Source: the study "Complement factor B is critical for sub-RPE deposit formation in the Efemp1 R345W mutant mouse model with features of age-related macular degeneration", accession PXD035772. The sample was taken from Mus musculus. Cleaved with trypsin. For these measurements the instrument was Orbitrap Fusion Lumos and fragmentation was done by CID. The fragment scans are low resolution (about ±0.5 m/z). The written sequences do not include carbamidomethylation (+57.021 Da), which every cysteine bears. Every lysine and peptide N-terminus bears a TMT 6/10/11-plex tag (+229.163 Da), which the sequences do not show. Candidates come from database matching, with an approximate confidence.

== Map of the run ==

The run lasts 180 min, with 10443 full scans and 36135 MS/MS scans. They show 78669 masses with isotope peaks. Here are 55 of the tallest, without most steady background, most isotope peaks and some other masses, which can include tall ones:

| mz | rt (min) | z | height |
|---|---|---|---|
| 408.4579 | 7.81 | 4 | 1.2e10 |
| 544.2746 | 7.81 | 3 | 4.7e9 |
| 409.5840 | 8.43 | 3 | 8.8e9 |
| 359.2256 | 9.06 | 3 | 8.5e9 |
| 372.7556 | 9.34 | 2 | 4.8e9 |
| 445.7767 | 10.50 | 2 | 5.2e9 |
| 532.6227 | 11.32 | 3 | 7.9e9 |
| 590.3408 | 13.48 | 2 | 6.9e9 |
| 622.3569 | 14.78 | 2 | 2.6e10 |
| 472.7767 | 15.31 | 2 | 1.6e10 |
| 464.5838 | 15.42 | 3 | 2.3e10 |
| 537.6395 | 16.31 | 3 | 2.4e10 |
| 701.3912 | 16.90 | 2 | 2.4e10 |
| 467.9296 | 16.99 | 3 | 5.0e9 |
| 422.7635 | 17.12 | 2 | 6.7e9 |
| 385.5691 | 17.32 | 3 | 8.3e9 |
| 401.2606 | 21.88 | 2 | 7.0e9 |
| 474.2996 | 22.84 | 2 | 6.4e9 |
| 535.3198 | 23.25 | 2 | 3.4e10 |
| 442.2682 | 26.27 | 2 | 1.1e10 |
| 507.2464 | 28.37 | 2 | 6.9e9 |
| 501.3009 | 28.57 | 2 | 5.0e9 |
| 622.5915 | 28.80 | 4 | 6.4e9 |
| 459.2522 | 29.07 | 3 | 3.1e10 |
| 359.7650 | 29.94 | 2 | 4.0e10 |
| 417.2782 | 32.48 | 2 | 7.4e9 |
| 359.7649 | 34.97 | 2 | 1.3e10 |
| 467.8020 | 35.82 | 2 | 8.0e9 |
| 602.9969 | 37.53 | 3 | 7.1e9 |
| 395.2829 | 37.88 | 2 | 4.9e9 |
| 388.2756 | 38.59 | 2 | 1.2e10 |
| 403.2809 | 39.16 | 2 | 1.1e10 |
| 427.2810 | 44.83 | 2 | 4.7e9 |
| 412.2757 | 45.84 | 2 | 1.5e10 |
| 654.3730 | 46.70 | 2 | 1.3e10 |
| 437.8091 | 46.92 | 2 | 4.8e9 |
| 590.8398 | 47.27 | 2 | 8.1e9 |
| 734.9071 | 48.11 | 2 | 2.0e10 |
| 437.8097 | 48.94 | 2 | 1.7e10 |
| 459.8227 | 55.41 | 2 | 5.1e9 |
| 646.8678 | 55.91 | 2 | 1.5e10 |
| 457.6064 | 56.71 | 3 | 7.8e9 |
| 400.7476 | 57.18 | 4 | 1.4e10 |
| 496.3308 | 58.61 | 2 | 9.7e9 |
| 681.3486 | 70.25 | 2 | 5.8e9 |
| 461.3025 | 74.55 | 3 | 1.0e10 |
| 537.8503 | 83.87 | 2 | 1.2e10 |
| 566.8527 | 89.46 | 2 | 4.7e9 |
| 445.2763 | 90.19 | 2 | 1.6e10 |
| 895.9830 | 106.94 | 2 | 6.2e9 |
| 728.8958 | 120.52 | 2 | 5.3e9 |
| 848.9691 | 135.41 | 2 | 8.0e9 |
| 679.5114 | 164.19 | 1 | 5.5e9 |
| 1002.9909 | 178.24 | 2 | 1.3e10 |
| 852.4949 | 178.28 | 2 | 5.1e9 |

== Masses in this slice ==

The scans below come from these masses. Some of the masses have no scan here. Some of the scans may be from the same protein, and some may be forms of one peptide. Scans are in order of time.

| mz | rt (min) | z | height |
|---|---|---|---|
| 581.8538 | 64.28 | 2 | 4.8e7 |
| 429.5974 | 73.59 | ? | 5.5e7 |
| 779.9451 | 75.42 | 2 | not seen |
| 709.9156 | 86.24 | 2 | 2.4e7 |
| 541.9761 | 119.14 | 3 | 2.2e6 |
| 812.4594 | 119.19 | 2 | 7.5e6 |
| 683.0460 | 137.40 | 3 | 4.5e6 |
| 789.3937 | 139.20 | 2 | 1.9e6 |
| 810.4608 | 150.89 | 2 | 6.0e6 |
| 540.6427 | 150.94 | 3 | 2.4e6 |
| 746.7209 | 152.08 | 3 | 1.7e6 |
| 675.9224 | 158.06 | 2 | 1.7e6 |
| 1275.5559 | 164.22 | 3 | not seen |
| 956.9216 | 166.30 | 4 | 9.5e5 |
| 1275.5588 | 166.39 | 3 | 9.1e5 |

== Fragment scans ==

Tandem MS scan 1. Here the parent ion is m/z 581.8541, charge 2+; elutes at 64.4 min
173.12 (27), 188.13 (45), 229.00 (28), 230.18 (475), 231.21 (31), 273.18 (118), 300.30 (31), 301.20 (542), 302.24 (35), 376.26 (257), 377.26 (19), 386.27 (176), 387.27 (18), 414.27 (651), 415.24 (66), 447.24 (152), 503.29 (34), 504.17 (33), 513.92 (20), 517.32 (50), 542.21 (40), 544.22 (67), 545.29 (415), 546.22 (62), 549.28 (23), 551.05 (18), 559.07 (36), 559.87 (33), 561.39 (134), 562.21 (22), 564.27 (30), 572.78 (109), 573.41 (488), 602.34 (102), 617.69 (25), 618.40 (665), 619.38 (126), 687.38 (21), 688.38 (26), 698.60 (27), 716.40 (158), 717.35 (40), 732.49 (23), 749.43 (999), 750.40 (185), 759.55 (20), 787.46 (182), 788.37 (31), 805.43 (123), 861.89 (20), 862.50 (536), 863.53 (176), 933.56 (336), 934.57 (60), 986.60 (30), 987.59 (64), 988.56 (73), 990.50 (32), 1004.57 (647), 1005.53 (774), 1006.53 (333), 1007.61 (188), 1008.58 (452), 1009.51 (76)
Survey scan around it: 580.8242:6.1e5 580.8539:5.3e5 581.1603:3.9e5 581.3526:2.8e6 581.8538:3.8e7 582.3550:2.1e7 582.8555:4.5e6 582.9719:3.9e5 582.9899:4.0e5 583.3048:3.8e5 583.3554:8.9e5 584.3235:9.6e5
Sequences that fit:
  AIMGNAK (0.99)
From: Hemoglobin subunit beta-1 (Hbb-b1, P02088) (or a close relative)
Peak labels: 749.43 [y5] | 618.40 [y4] | 414.27 [b2] | 301.20 [b1] | 862.50 [y6] | 545.29 [b3] | 376.26 [y1] | 750.40 [y5 13C] | 787.46 [b6] | 863.53 [y6 13C] | 386.27 [a2] | 716.40 [b5] | 447.24 [y2] | 561.39 [y3] | 619.38 [y4 13C] | 273.18 [a1] | 572.78 [parent-H2O^2] | 602.34 [b4] | 415.24 [b2 13C] | 546.22 [b3 13C] | 517.32 [a3] | 717.35 [b5 13C] | 788.37 [b6 13C] | 688.38 [a5] | 562.21 [y3 13C] | 377.26 [y1 13C]

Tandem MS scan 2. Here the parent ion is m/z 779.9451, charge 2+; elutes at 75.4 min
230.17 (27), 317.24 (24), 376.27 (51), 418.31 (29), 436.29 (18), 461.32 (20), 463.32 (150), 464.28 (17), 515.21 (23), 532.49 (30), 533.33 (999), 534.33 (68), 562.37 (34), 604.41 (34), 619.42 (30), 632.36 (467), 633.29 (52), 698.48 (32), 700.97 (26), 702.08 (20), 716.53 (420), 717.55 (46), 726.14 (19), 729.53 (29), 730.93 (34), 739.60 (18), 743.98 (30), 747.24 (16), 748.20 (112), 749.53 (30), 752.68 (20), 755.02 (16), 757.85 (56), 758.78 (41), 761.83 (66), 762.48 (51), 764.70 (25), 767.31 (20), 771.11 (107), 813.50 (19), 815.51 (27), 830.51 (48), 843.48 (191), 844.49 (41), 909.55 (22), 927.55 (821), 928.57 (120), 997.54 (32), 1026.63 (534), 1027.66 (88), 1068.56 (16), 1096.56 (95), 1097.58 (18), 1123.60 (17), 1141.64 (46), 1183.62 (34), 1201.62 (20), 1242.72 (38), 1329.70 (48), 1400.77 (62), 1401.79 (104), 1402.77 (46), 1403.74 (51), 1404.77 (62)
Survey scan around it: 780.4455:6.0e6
Sequences that fit:
  STDVPNPGVSK (0.99)
From: Plakophilin-4 (Pkp4, Q68FH0)
Peak labels: 533.33 [b3] | 927.55 [y7] | 1026.63 [y8] | 632.36 [b4] | 716.53 [y5] | 843.48 [b6] | 463.32 [y2] | 928.57 [y7 13C] | 771.11 [parent-H2O^2] | 1096.56 [b9] | 1027.66 [y8 13C] | 534.33 [b3 13C] | 633.29 [b4 13C] | 376.27 [y1] | 830.51 [y6] | 717.55 [y5 13C] | 1141.64 [y9] | 844.49 [b6 13C] | 1242.72 [y10] | 1183.62 [b10] | 604.41 [a4] | 562.37 [y3] | 997.54 [b8] | 698.48 [y5-H2O] | 619.42 [y4] | 418.31 [b2] | 729.53 [b5] | 815.51 [a6] | 317.24 [b1] | 515.21 [b3-H2O] | 909.55 [y7-H2O] | 813.50 [y6-NH3] | 1097.58 [b9 13C] | 1123.60 [y9-H2O] | 464.28 [y2 13C]

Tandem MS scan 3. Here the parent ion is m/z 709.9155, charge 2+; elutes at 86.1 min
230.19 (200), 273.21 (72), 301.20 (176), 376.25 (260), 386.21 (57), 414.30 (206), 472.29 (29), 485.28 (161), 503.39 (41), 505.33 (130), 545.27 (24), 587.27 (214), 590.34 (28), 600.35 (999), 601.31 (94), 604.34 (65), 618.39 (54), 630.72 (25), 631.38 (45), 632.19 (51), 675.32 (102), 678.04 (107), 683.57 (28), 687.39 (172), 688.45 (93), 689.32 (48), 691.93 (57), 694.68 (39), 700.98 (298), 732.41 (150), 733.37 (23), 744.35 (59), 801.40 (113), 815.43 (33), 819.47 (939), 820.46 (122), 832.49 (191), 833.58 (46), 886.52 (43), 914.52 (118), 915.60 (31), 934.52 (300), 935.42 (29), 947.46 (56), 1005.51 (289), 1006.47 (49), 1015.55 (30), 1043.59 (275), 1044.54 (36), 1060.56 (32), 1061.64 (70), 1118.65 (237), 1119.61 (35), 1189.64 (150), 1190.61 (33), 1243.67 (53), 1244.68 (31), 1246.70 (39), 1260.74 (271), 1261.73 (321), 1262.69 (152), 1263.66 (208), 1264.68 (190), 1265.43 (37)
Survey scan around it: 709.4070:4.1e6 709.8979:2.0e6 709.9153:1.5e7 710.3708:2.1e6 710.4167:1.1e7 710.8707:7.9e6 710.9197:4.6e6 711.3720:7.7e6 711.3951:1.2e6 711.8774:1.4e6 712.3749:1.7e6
Sequences that fit:
  ALADSGGIEK (0.99)
From: Plakophilin-4 (Pkp4, Q68FH0)
Peak labels: 600.35 [b4] | 819.47 [y6] | 934.52 [y7] | 700.98 [parent-H2O^2] | 1005.51 [y8] | 1043.59 [b9] | 376.25 [y1] | 1118.65 [y9] | 414.30 [b2] | 301.20 [b1] | 687.39 [b5] | 485.28 [b3] | 732.41 [y5] | 505.33 [y2] | 820.46 [y6 13C] | 914.52 [b8] | 801.40 [b7] | 675.32 [y4] | 601.31 [b4 13C] | 688.45 [b5 13C] | 273.21 [a1] | 744.35 [b6] | 386.21 [a2] | 618.39 [y3] | 1006.47 [y8 13C] | 886.52 [a8] | 503.39 [y8^2] | 1044.54 [b9 13C] | 1119.61 [y9 13C] | 915.60 [b8 13C] | 1015.55 [a9] | 935.42 [y7 13C] | 733.37 [y5 13C]

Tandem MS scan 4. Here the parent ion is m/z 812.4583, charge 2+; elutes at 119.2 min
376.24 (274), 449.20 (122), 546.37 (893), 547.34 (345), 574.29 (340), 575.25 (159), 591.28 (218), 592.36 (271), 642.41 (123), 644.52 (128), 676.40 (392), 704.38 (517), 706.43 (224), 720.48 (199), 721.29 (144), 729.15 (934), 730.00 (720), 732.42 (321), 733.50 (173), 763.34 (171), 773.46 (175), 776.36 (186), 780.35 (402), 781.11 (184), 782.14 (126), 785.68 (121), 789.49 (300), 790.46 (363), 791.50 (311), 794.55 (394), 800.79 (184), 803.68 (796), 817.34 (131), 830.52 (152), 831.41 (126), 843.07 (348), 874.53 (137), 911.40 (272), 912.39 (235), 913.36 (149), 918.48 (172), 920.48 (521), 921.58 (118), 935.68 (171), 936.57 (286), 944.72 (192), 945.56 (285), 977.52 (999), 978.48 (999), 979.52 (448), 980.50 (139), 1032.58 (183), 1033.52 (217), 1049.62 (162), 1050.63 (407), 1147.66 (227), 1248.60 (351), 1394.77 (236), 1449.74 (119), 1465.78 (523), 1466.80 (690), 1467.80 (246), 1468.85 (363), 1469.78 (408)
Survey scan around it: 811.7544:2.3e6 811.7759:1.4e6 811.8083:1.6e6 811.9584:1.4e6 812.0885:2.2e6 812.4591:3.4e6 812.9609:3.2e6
Sequences that fit:
  GW[Trp->Kynurenin]NILTNSEK (0.85)
From: NADH-ubiquinone oxidoreductase 75 kDa subunit, mitochondrial (Ndufs1, Q91VD9)
Peak labels: 803.68 [parent-H2O^2] | 920.48 [y6] | 704.38 [b4] | 676.40 [a4] | 1248.60 [b9] | 574.29 [y8^2 or b3-NH3] | 789.49 [y5-H2O or a5] | 376.24 [y1] | 592.36 [y3] | 1147.66 [y8] | 706.43 [y4] | 591.28 [b3] | 1033.52 [y7] | 1032.58 [b7] | 918.48 [b6] | 817.34 [b5] | 449.20 [a2] | 921.58 [y6 13C]

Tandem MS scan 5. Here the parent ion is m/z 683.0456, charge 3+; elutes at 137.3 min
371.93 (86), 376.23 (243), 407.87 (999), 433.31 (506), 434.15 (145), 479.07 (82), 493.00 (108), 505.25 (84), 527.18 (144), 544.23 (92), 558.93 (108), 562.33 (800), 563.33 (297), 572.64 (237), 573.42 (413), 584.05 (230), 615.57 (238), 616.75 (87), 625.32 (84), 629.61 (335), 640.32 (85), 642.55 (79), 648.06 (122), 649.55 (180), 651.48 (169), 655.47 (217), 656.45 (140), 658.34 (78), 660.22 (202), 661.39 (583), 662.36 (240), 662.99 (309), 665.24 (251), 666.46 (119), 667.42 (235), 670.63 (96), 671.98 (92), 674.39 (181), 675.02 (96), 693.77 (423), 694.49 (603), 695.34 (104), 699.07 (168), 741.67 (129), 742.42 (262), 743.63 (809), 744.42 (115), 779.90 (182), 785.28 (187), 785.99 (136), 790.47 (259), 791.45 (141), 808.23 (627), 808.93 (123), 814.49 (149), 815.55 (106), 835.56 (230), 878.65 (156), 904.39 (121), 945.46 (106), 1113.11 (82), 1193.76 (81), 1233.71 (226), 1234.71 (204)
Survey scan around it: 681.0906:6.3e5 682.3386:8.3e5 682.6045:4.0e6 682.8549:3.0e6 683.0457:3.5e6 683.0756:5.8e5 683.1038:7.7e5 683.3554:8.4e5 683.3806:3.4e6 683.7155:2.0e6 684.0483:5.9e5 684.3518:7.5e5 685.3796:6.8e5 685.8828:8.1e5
Sequences that fit:
  REIADGLCLEVEGK (0.99)
From: Translationally-controlled tumor protein (Tpt1, P63028)
Peak labels: 407.87 [b5^2] | 743.63 [b11^2] | 562.33 [y3] | 808.23 [b12^2] | 661.39 [y4] | 433.31 [y2] | 693.77 [b10^2] | 629.61 [b9^2] | 563.33 [y3 13C] | 790.47 [y5] | 376.23 [y1] | 662.36 [y4 13C] | 1233.71 [y9] | 1234.71 [y9 13C] | 814.49 [b5] | 434.15 [y2 13C] | 791.45 [y5 13C] | 493.00 [b7^2] | 675.02 [y10^2]

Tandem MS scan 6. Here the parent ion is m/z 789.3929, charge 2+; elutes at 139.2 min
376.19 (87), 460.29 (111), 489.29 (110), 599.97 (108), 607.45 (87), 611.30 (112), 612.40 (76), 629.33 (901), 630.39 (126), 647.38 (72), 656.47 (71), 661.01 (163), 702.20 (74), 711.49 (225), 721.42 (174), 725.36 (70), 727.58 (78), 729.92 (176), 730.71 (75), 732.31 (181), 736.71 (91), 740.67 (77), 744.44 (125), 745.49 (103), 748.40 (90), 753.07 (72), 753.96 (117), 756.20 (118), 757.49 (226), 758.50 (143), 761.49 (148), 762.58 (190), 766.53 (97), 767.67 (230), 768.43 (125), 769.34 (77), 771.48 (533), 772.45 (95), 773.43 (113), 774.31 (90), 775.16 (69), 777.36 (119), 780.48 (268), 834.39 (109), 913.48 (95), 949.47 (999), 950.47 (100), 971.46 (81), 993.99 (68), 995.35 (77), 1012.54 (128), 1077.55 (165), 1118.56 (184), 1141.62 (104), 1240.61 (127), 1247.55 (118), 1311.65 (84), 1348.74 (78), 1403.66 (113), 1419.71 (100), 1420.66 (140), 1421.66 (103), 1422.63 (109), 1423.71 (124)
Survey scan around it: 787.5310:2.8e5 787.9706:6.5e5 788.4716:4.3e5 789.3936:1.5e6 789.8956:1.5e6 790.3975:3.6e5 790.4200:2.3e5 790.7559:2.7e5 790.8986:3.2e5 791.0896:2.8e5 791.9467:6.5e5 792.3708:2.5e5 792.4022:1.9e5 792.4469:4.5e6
Sequences that fit:
  TEFNLN[Deamidated]QYYR (0.99)
From: Collagen alpha-1(XII) chain (Col12a1, Q60847)
Peak labels: 949.47 [b6] | 629.33 [y4] | 780.48 [parent-H2O^2] | 1118.56 [y8] | 721.42 [b4] | 1077.55 [b7] | 1240.61 [b8] | 630.39 [y4 13C] | 744.44 [y5] | 1247.55 [y9] | 1403.66 [b9] | 611.30 [y4-H2O] | 460.29 [b2] | 834.39 [b5] | 950.47 [b6 13C] | 607.45 [b3] | 971.46 [y7]

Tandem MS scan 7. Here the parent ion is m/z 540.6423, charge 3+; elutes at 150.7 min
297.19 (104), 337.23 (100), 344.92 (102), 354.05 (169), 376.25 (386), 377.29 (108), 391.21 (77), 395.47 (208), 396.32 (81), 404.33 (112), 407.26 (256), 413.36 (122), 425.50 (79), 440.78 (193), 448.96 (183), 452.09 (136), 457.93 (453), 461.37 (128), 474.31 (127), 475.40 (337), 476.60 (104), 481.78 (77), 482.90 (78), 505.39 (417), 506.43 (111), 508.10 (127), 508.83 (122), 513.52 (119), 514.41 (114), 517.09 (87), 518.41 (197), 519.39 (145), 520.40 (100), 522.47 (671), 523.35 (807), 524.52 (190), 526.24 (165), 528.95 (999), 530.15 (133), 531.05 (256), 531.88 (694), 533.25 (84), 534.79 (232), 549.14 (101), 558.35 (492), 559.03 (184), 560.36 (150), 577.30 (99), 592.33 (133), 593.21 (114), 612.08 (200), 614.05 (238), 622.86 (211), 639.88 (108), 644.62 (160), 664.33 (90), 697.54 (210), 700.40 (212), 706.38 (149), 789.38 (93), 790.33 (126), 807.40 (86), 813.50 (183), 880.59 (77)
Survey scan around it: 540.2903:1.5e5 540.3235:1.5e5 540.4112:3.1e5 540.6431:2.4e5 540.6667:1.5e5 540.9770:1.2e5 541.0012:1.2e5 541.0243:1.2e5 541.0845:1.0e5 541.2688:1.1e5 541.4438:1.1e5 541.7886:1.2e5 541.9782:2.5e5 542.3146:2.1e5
Compared with scan 4, the neutral mass is about 4.00 Da lighter. Recurring here: scan 4's y1, y3 and y4. Shifted by that mass: scan 4's b4 to 700.40, b5 to 813.50.
Sequences that fit:
  GWNILTNSEK (0.99)
From: NADH-ubiquinone oxidoreductase 75 kDa subunit, mitochondrial (Ndufs1, Q91VD9)
Peak labels: 558.35 [b8^2] | 457.93 [b6^2] | 505.39 [y2] | 376.25 [y1] | 407.26 [b5^2] | 534.79 [parent-H2O^3] | 700.40 [b4] | 622.86 [b9^2] | 813.50 [b5] | 706.38 [y4] | 592.33 [y3] | 404.33 [y5^2] | 506.43 [y2 13C] | 377.29 [y1 13C] | 807.40 [y5]

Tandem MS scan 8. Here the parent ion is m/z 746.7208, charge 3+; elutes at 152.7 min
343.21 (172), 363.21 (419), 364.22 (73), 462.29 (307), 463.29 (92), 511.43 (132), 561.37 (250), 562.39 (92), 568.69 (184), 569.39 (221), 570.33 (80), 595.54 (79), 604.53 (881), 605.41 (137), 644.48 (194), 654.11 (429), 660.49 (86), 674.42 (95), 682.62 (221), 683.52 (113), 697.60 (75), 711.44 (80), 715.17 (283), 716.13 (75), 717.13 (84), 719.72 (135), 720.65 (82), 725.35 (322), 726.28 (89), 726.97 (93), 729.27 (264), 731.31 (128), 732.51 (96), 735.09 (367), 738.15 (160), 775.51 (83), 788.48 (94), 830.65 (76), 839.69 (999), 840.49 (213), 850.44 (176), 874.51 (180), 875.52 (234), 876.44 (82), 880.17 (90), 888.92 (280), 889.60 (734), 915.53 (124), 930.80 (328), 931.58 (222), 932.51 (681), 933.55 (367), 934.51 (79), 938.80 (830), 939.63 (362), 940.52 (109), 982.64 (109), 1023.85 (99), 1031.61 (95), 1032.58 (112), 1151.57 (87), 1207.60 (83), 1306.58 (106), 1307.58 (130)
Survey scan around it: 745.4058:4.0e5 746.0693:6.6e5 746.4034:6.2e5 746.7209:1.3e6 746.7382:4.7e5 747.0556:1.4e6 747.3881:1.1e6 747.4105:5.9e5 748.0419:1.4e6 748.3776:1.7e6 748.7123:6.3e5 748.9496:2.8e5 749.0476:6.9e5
Sequences that fit:
  TESIDVM[Oxidation]DAVGSNIVVSTR (0.99)
From: NADH-ubiquinone oxidoreductase 75 kDa subunit, mitochondrial (Ndufs1, Q91VD9)
Peak labels: 839.69 [b14^2] | 604.53 [b9^2] | 938.80 [b16^2] | 932.51 [y9] | 654.11 [b10^2] | 363.21 [y3] | 933.55 [y9 13C] | 462.29 [y4] | 888.92 [b15^2] | 561.37 [y5] | 875.52 [y8] | 682.62 [b11^2 or y13^2] | 874.51 [b6] | 915.53 [y9-NH3] | 1032.58 [b18^2] | 1306.58 [b10] | 674.42 [y6] | 1031.61 [y10] | 788.48 [y7] | 562.39 [y5 13C] | 463.29 [y4 13C] | 880.17 [b15-H2O^2] | 660.49 [b4] | 1207.60 [b9] | 775.51 [b5] | 876.44 [y8 13C] | 595.54 [b9-H2O^2] | 830.65 [b14-H2O^2] | 364.22 [y3 13C]

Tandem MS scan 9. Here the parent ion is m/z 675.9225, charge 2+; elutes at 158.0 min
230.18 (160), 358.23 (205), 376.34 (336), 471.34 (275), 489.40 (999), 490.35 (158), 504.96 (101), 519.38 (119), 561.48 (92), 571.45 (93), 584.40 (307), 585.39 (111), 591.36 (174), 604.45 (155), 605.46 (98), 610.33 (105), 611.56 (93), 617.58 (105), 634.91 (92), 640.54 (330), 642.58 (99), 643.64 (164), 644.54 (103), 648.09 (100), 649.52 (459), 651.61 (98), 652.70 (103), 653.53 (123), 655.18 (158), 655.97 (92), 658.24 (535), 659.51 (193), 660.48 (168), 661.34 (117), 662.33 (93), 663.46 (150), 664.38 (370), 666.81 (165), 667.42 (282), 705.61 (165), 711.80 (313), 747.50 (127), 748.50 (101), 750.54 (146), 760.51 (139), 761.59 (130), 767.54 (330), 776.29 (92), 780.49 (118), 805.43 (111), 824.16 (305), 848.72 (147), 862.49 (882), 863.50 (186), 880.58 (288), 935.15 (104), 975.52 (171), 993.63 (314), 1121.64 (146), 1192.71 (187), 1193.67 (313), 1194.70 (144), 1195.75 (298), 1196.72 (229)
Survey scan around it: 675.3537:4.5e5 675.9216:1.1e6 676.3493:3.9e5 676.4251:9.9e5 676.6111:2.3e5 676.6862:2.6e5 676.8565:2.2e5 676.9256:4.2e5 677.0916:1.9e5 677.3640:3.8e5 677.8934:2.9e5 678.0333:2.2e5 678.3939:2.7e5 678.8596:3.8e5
Sequences that fit:
  QLLYDLK (0.99)
From: C-1-tetrahydrofolate synthase, cytoplasmic (Mthfd1, Q922D8)
Peak labels: 489.40 [y2] | 862.49 [b5] | 376.34 [y1] | 767.54 [y4] | 993.63 [y6] | 584.40 [b3] | 880.58 [y5] | 471.34 [b2] | 358.23 [b1] | 975.52 [b6] | 666.81 [parent-H2O^2] | 490.35 [y2 13C] | 604.45 [y3] | 747.50 [b4] | 585.39 [b3 13C]

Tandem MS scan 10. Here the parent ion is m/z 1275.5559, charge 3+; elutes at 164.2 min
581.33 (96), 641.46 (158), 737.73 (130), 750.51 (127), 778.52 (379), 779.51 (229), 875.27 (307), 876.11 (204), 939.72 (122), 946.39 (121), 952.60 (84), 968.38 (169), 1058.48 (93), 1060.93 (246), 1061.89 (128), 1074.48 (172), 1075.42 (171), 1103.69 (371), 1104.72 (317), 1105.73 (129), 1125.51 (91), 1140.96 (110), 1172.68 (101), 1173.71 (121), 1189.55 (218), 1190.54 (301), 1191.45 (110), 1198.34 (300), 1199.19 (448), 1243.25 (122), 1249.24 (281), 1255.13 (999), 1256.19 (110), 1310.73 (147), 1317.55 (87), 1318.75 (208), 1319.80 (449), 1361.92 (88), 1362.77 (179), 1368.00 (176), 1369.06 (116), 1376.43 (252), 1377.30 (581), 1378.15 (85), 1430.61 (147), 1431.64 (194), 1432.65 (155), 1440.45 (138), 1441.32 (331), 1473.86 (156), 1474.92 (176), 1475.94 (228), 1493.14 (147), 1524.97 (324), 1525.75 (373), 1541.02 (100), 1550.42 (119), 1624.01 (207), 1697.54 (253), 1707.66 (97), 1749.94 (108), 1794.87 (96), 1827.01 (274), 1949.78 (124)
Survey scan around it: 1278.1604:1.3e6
Sequences that fit:
  LLANHPLDCPICDQGGECDLQDQSMM[Oxidation]FGSDR (0.50)
  LLANHPLDCPICDQGGECDLQDQSM[Oxidation]MFGSDR (0.40)
The fragments leave the site open.
From: NADH-ubiquinone oxidoreductase 75 kDa subunit, mitochondrial (Ndufs1, Q91VD9)
Peak labels (first sequence): 778.52 [b5] | 1103.69 [b8] | 1104.72 [b8 13C] | 875.27 [b13^2] | 1198.34 [b19^2] | 1376.43 [b22^2] | 1060.93 [b17^2] | 779.51 [b5 13C] | 1475.94 [y25^2] | 1189.55 [y10] | 1318.75 [b21^2] | 1474.92 [b24-H2O^2] | 1074.48 [y9] | 641.46 [b4] | 1473.86 [b11] | 1430.61 [y12] | 1440.45 [b23^2] | 737.73 [b11^2] | 750.51 [a5] | 946.39 [y8] | 1140.96 [b18^2] | 581.33 [y5] | 1361.92 [y23^2] | 1317.55 [y11]

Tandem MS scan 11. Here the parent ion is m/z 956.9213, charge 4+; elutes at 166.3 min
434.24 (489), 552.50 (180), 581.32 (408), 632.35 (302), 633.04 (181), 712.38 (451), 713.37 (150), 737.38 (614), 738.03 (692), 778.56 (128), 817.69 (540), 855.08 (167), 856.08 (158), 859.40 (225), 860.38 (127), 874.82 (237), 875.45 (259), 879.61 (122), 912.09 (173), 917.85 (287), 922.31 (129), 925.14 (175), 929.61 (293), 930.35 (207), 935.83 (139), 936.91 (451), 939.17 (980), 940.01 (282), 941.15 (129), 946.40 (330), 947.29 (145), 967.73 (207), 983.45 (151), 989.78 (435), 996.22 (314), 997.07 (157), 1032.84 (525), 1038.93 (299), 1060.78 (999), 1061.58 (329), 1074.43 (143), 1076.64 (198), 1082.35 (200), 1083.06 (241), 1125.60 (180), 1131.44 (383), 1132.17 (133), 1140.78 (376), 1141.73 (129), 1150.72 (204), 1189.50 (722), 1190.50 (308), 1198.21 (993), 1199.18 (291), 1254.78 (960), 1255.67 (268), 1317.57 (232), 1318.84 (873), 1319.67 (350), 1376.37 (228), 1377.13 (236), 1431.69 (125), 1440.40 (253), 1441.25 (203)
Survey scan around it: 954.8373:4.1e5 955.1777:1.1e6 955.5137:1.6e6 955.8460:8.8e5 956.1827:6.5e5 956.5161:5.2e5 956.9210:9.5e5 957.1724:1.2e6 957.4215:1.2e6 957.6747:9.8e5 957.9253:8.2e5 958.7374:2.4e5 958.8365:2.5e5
Sequences that fit:
  LLANHPLDCPICDQGGECDLQDQSM[Oxidation]MFGSDR (0.85)
  LLANHPLDCPICDQGGECDLQDQSMM[Oxidation]FGSDR (0.15)
The fragments leave the site open.
From: NADH-ubiquinone oxidoreductase 75 kDa subunit, mitochondrial (Ndufs1, Q91VD9)
Peak labels (first sequence): 1060.78 [b17^2] | 1198.21 [b19^2] | 939.17 [b14^2] | 1254.78 [b20^2] | 1318.84 [b21^2] | 1189.50 [y10] | 737.38 [b11^2] | 817.69 [b12^2] | 434.24 [y4] | 712.38 [y6] | 581.32 [y5] | 1140.78 [b18^2] | 946.40 [y8] | 996.22 [b16^2] | 1190.50 [y10 13C] | 632.35 [b9^2] | 1038.93 [y18^2] | 917.85 [y15^2] | 1440.40 [b23^2] | 1317.57 [y11] | 1376.37 [b22^2] | 859.40 [y7] | 967.73 [b15^2] | 552.50 [b8^2] | 713.37 [y6 13C] | 947.29 [y8 13C] | 1074.43 [y9] | 778.56 [b5] | 860.38 [y7 13C]

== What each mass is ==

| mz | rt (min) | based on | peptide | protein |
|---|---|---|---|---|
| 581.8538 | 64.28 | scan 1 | AIMGNAK | Hbb-b1 (or a close relative) |
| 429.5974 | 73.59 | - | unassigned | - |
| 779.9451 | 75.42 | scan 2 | STDVPNPGVSK | Pkp4 |
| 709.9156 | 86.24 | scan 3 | ALADSGGIEK | Pkp4 |
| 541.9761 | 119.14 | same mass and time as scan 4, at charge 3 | GW[Trp->Kynurenin]NILTNSEK | Ndufs1 |
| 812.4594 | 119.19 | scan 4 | GW[Trp->Kynurenin]NILTNSEK | Ndufs1 |
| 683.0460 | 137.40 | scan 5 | REIADGLCLEVEGK | Tpt1 |
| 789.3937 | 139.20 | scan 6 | TEFNLN[Deamidated]QYYR | Col12a1 |
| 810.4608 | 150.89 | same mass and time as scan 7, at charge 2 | GWNILTNSEK | Ndufs1 |
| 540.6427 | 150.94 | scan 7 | GWNILTNSEK | Ndufs1 |
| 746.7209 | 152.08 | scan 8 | TESIDVM[Oxidation]DAVGSNIVVSTR | Ndufs1 |
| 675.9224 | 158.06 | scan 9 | QLLYDLK | Mthfd1 |
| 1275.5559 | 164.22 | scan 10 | LLANHPLDCPICDQGGECDLQDQSMM[Oxidation]FGSDR (site uncertain) | Ndufs1 |
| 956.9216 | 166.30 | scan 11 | LLANHPLDCPICDQGGECDLQDQSM[Oxidation]MFGSDR (site uncertain) | Ndufs1 |
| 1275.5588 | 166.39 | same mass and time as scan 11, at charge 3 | LLANHPLDCPICDQGGECDLQDQSM[Oxidation]MFGSDR (site uncertain) | Ndufs1 |

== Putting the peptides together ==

- Scans 2 and 3: 2 peptides of Plakophilin-4 (Pkp4, Q68FH0). These scans cover residues 92-102 and 954-963 of its 1190 residues.
- Scans 4, 7, 8, 10 and 11: 3 peptides of NADH-ubiquinone oxidoreductase 75 kDa subunit, mitochondrial (Ndufs1, Q91VD9). These scans cover residues 99-108, 120-150 and 248-266 of its 727 residues.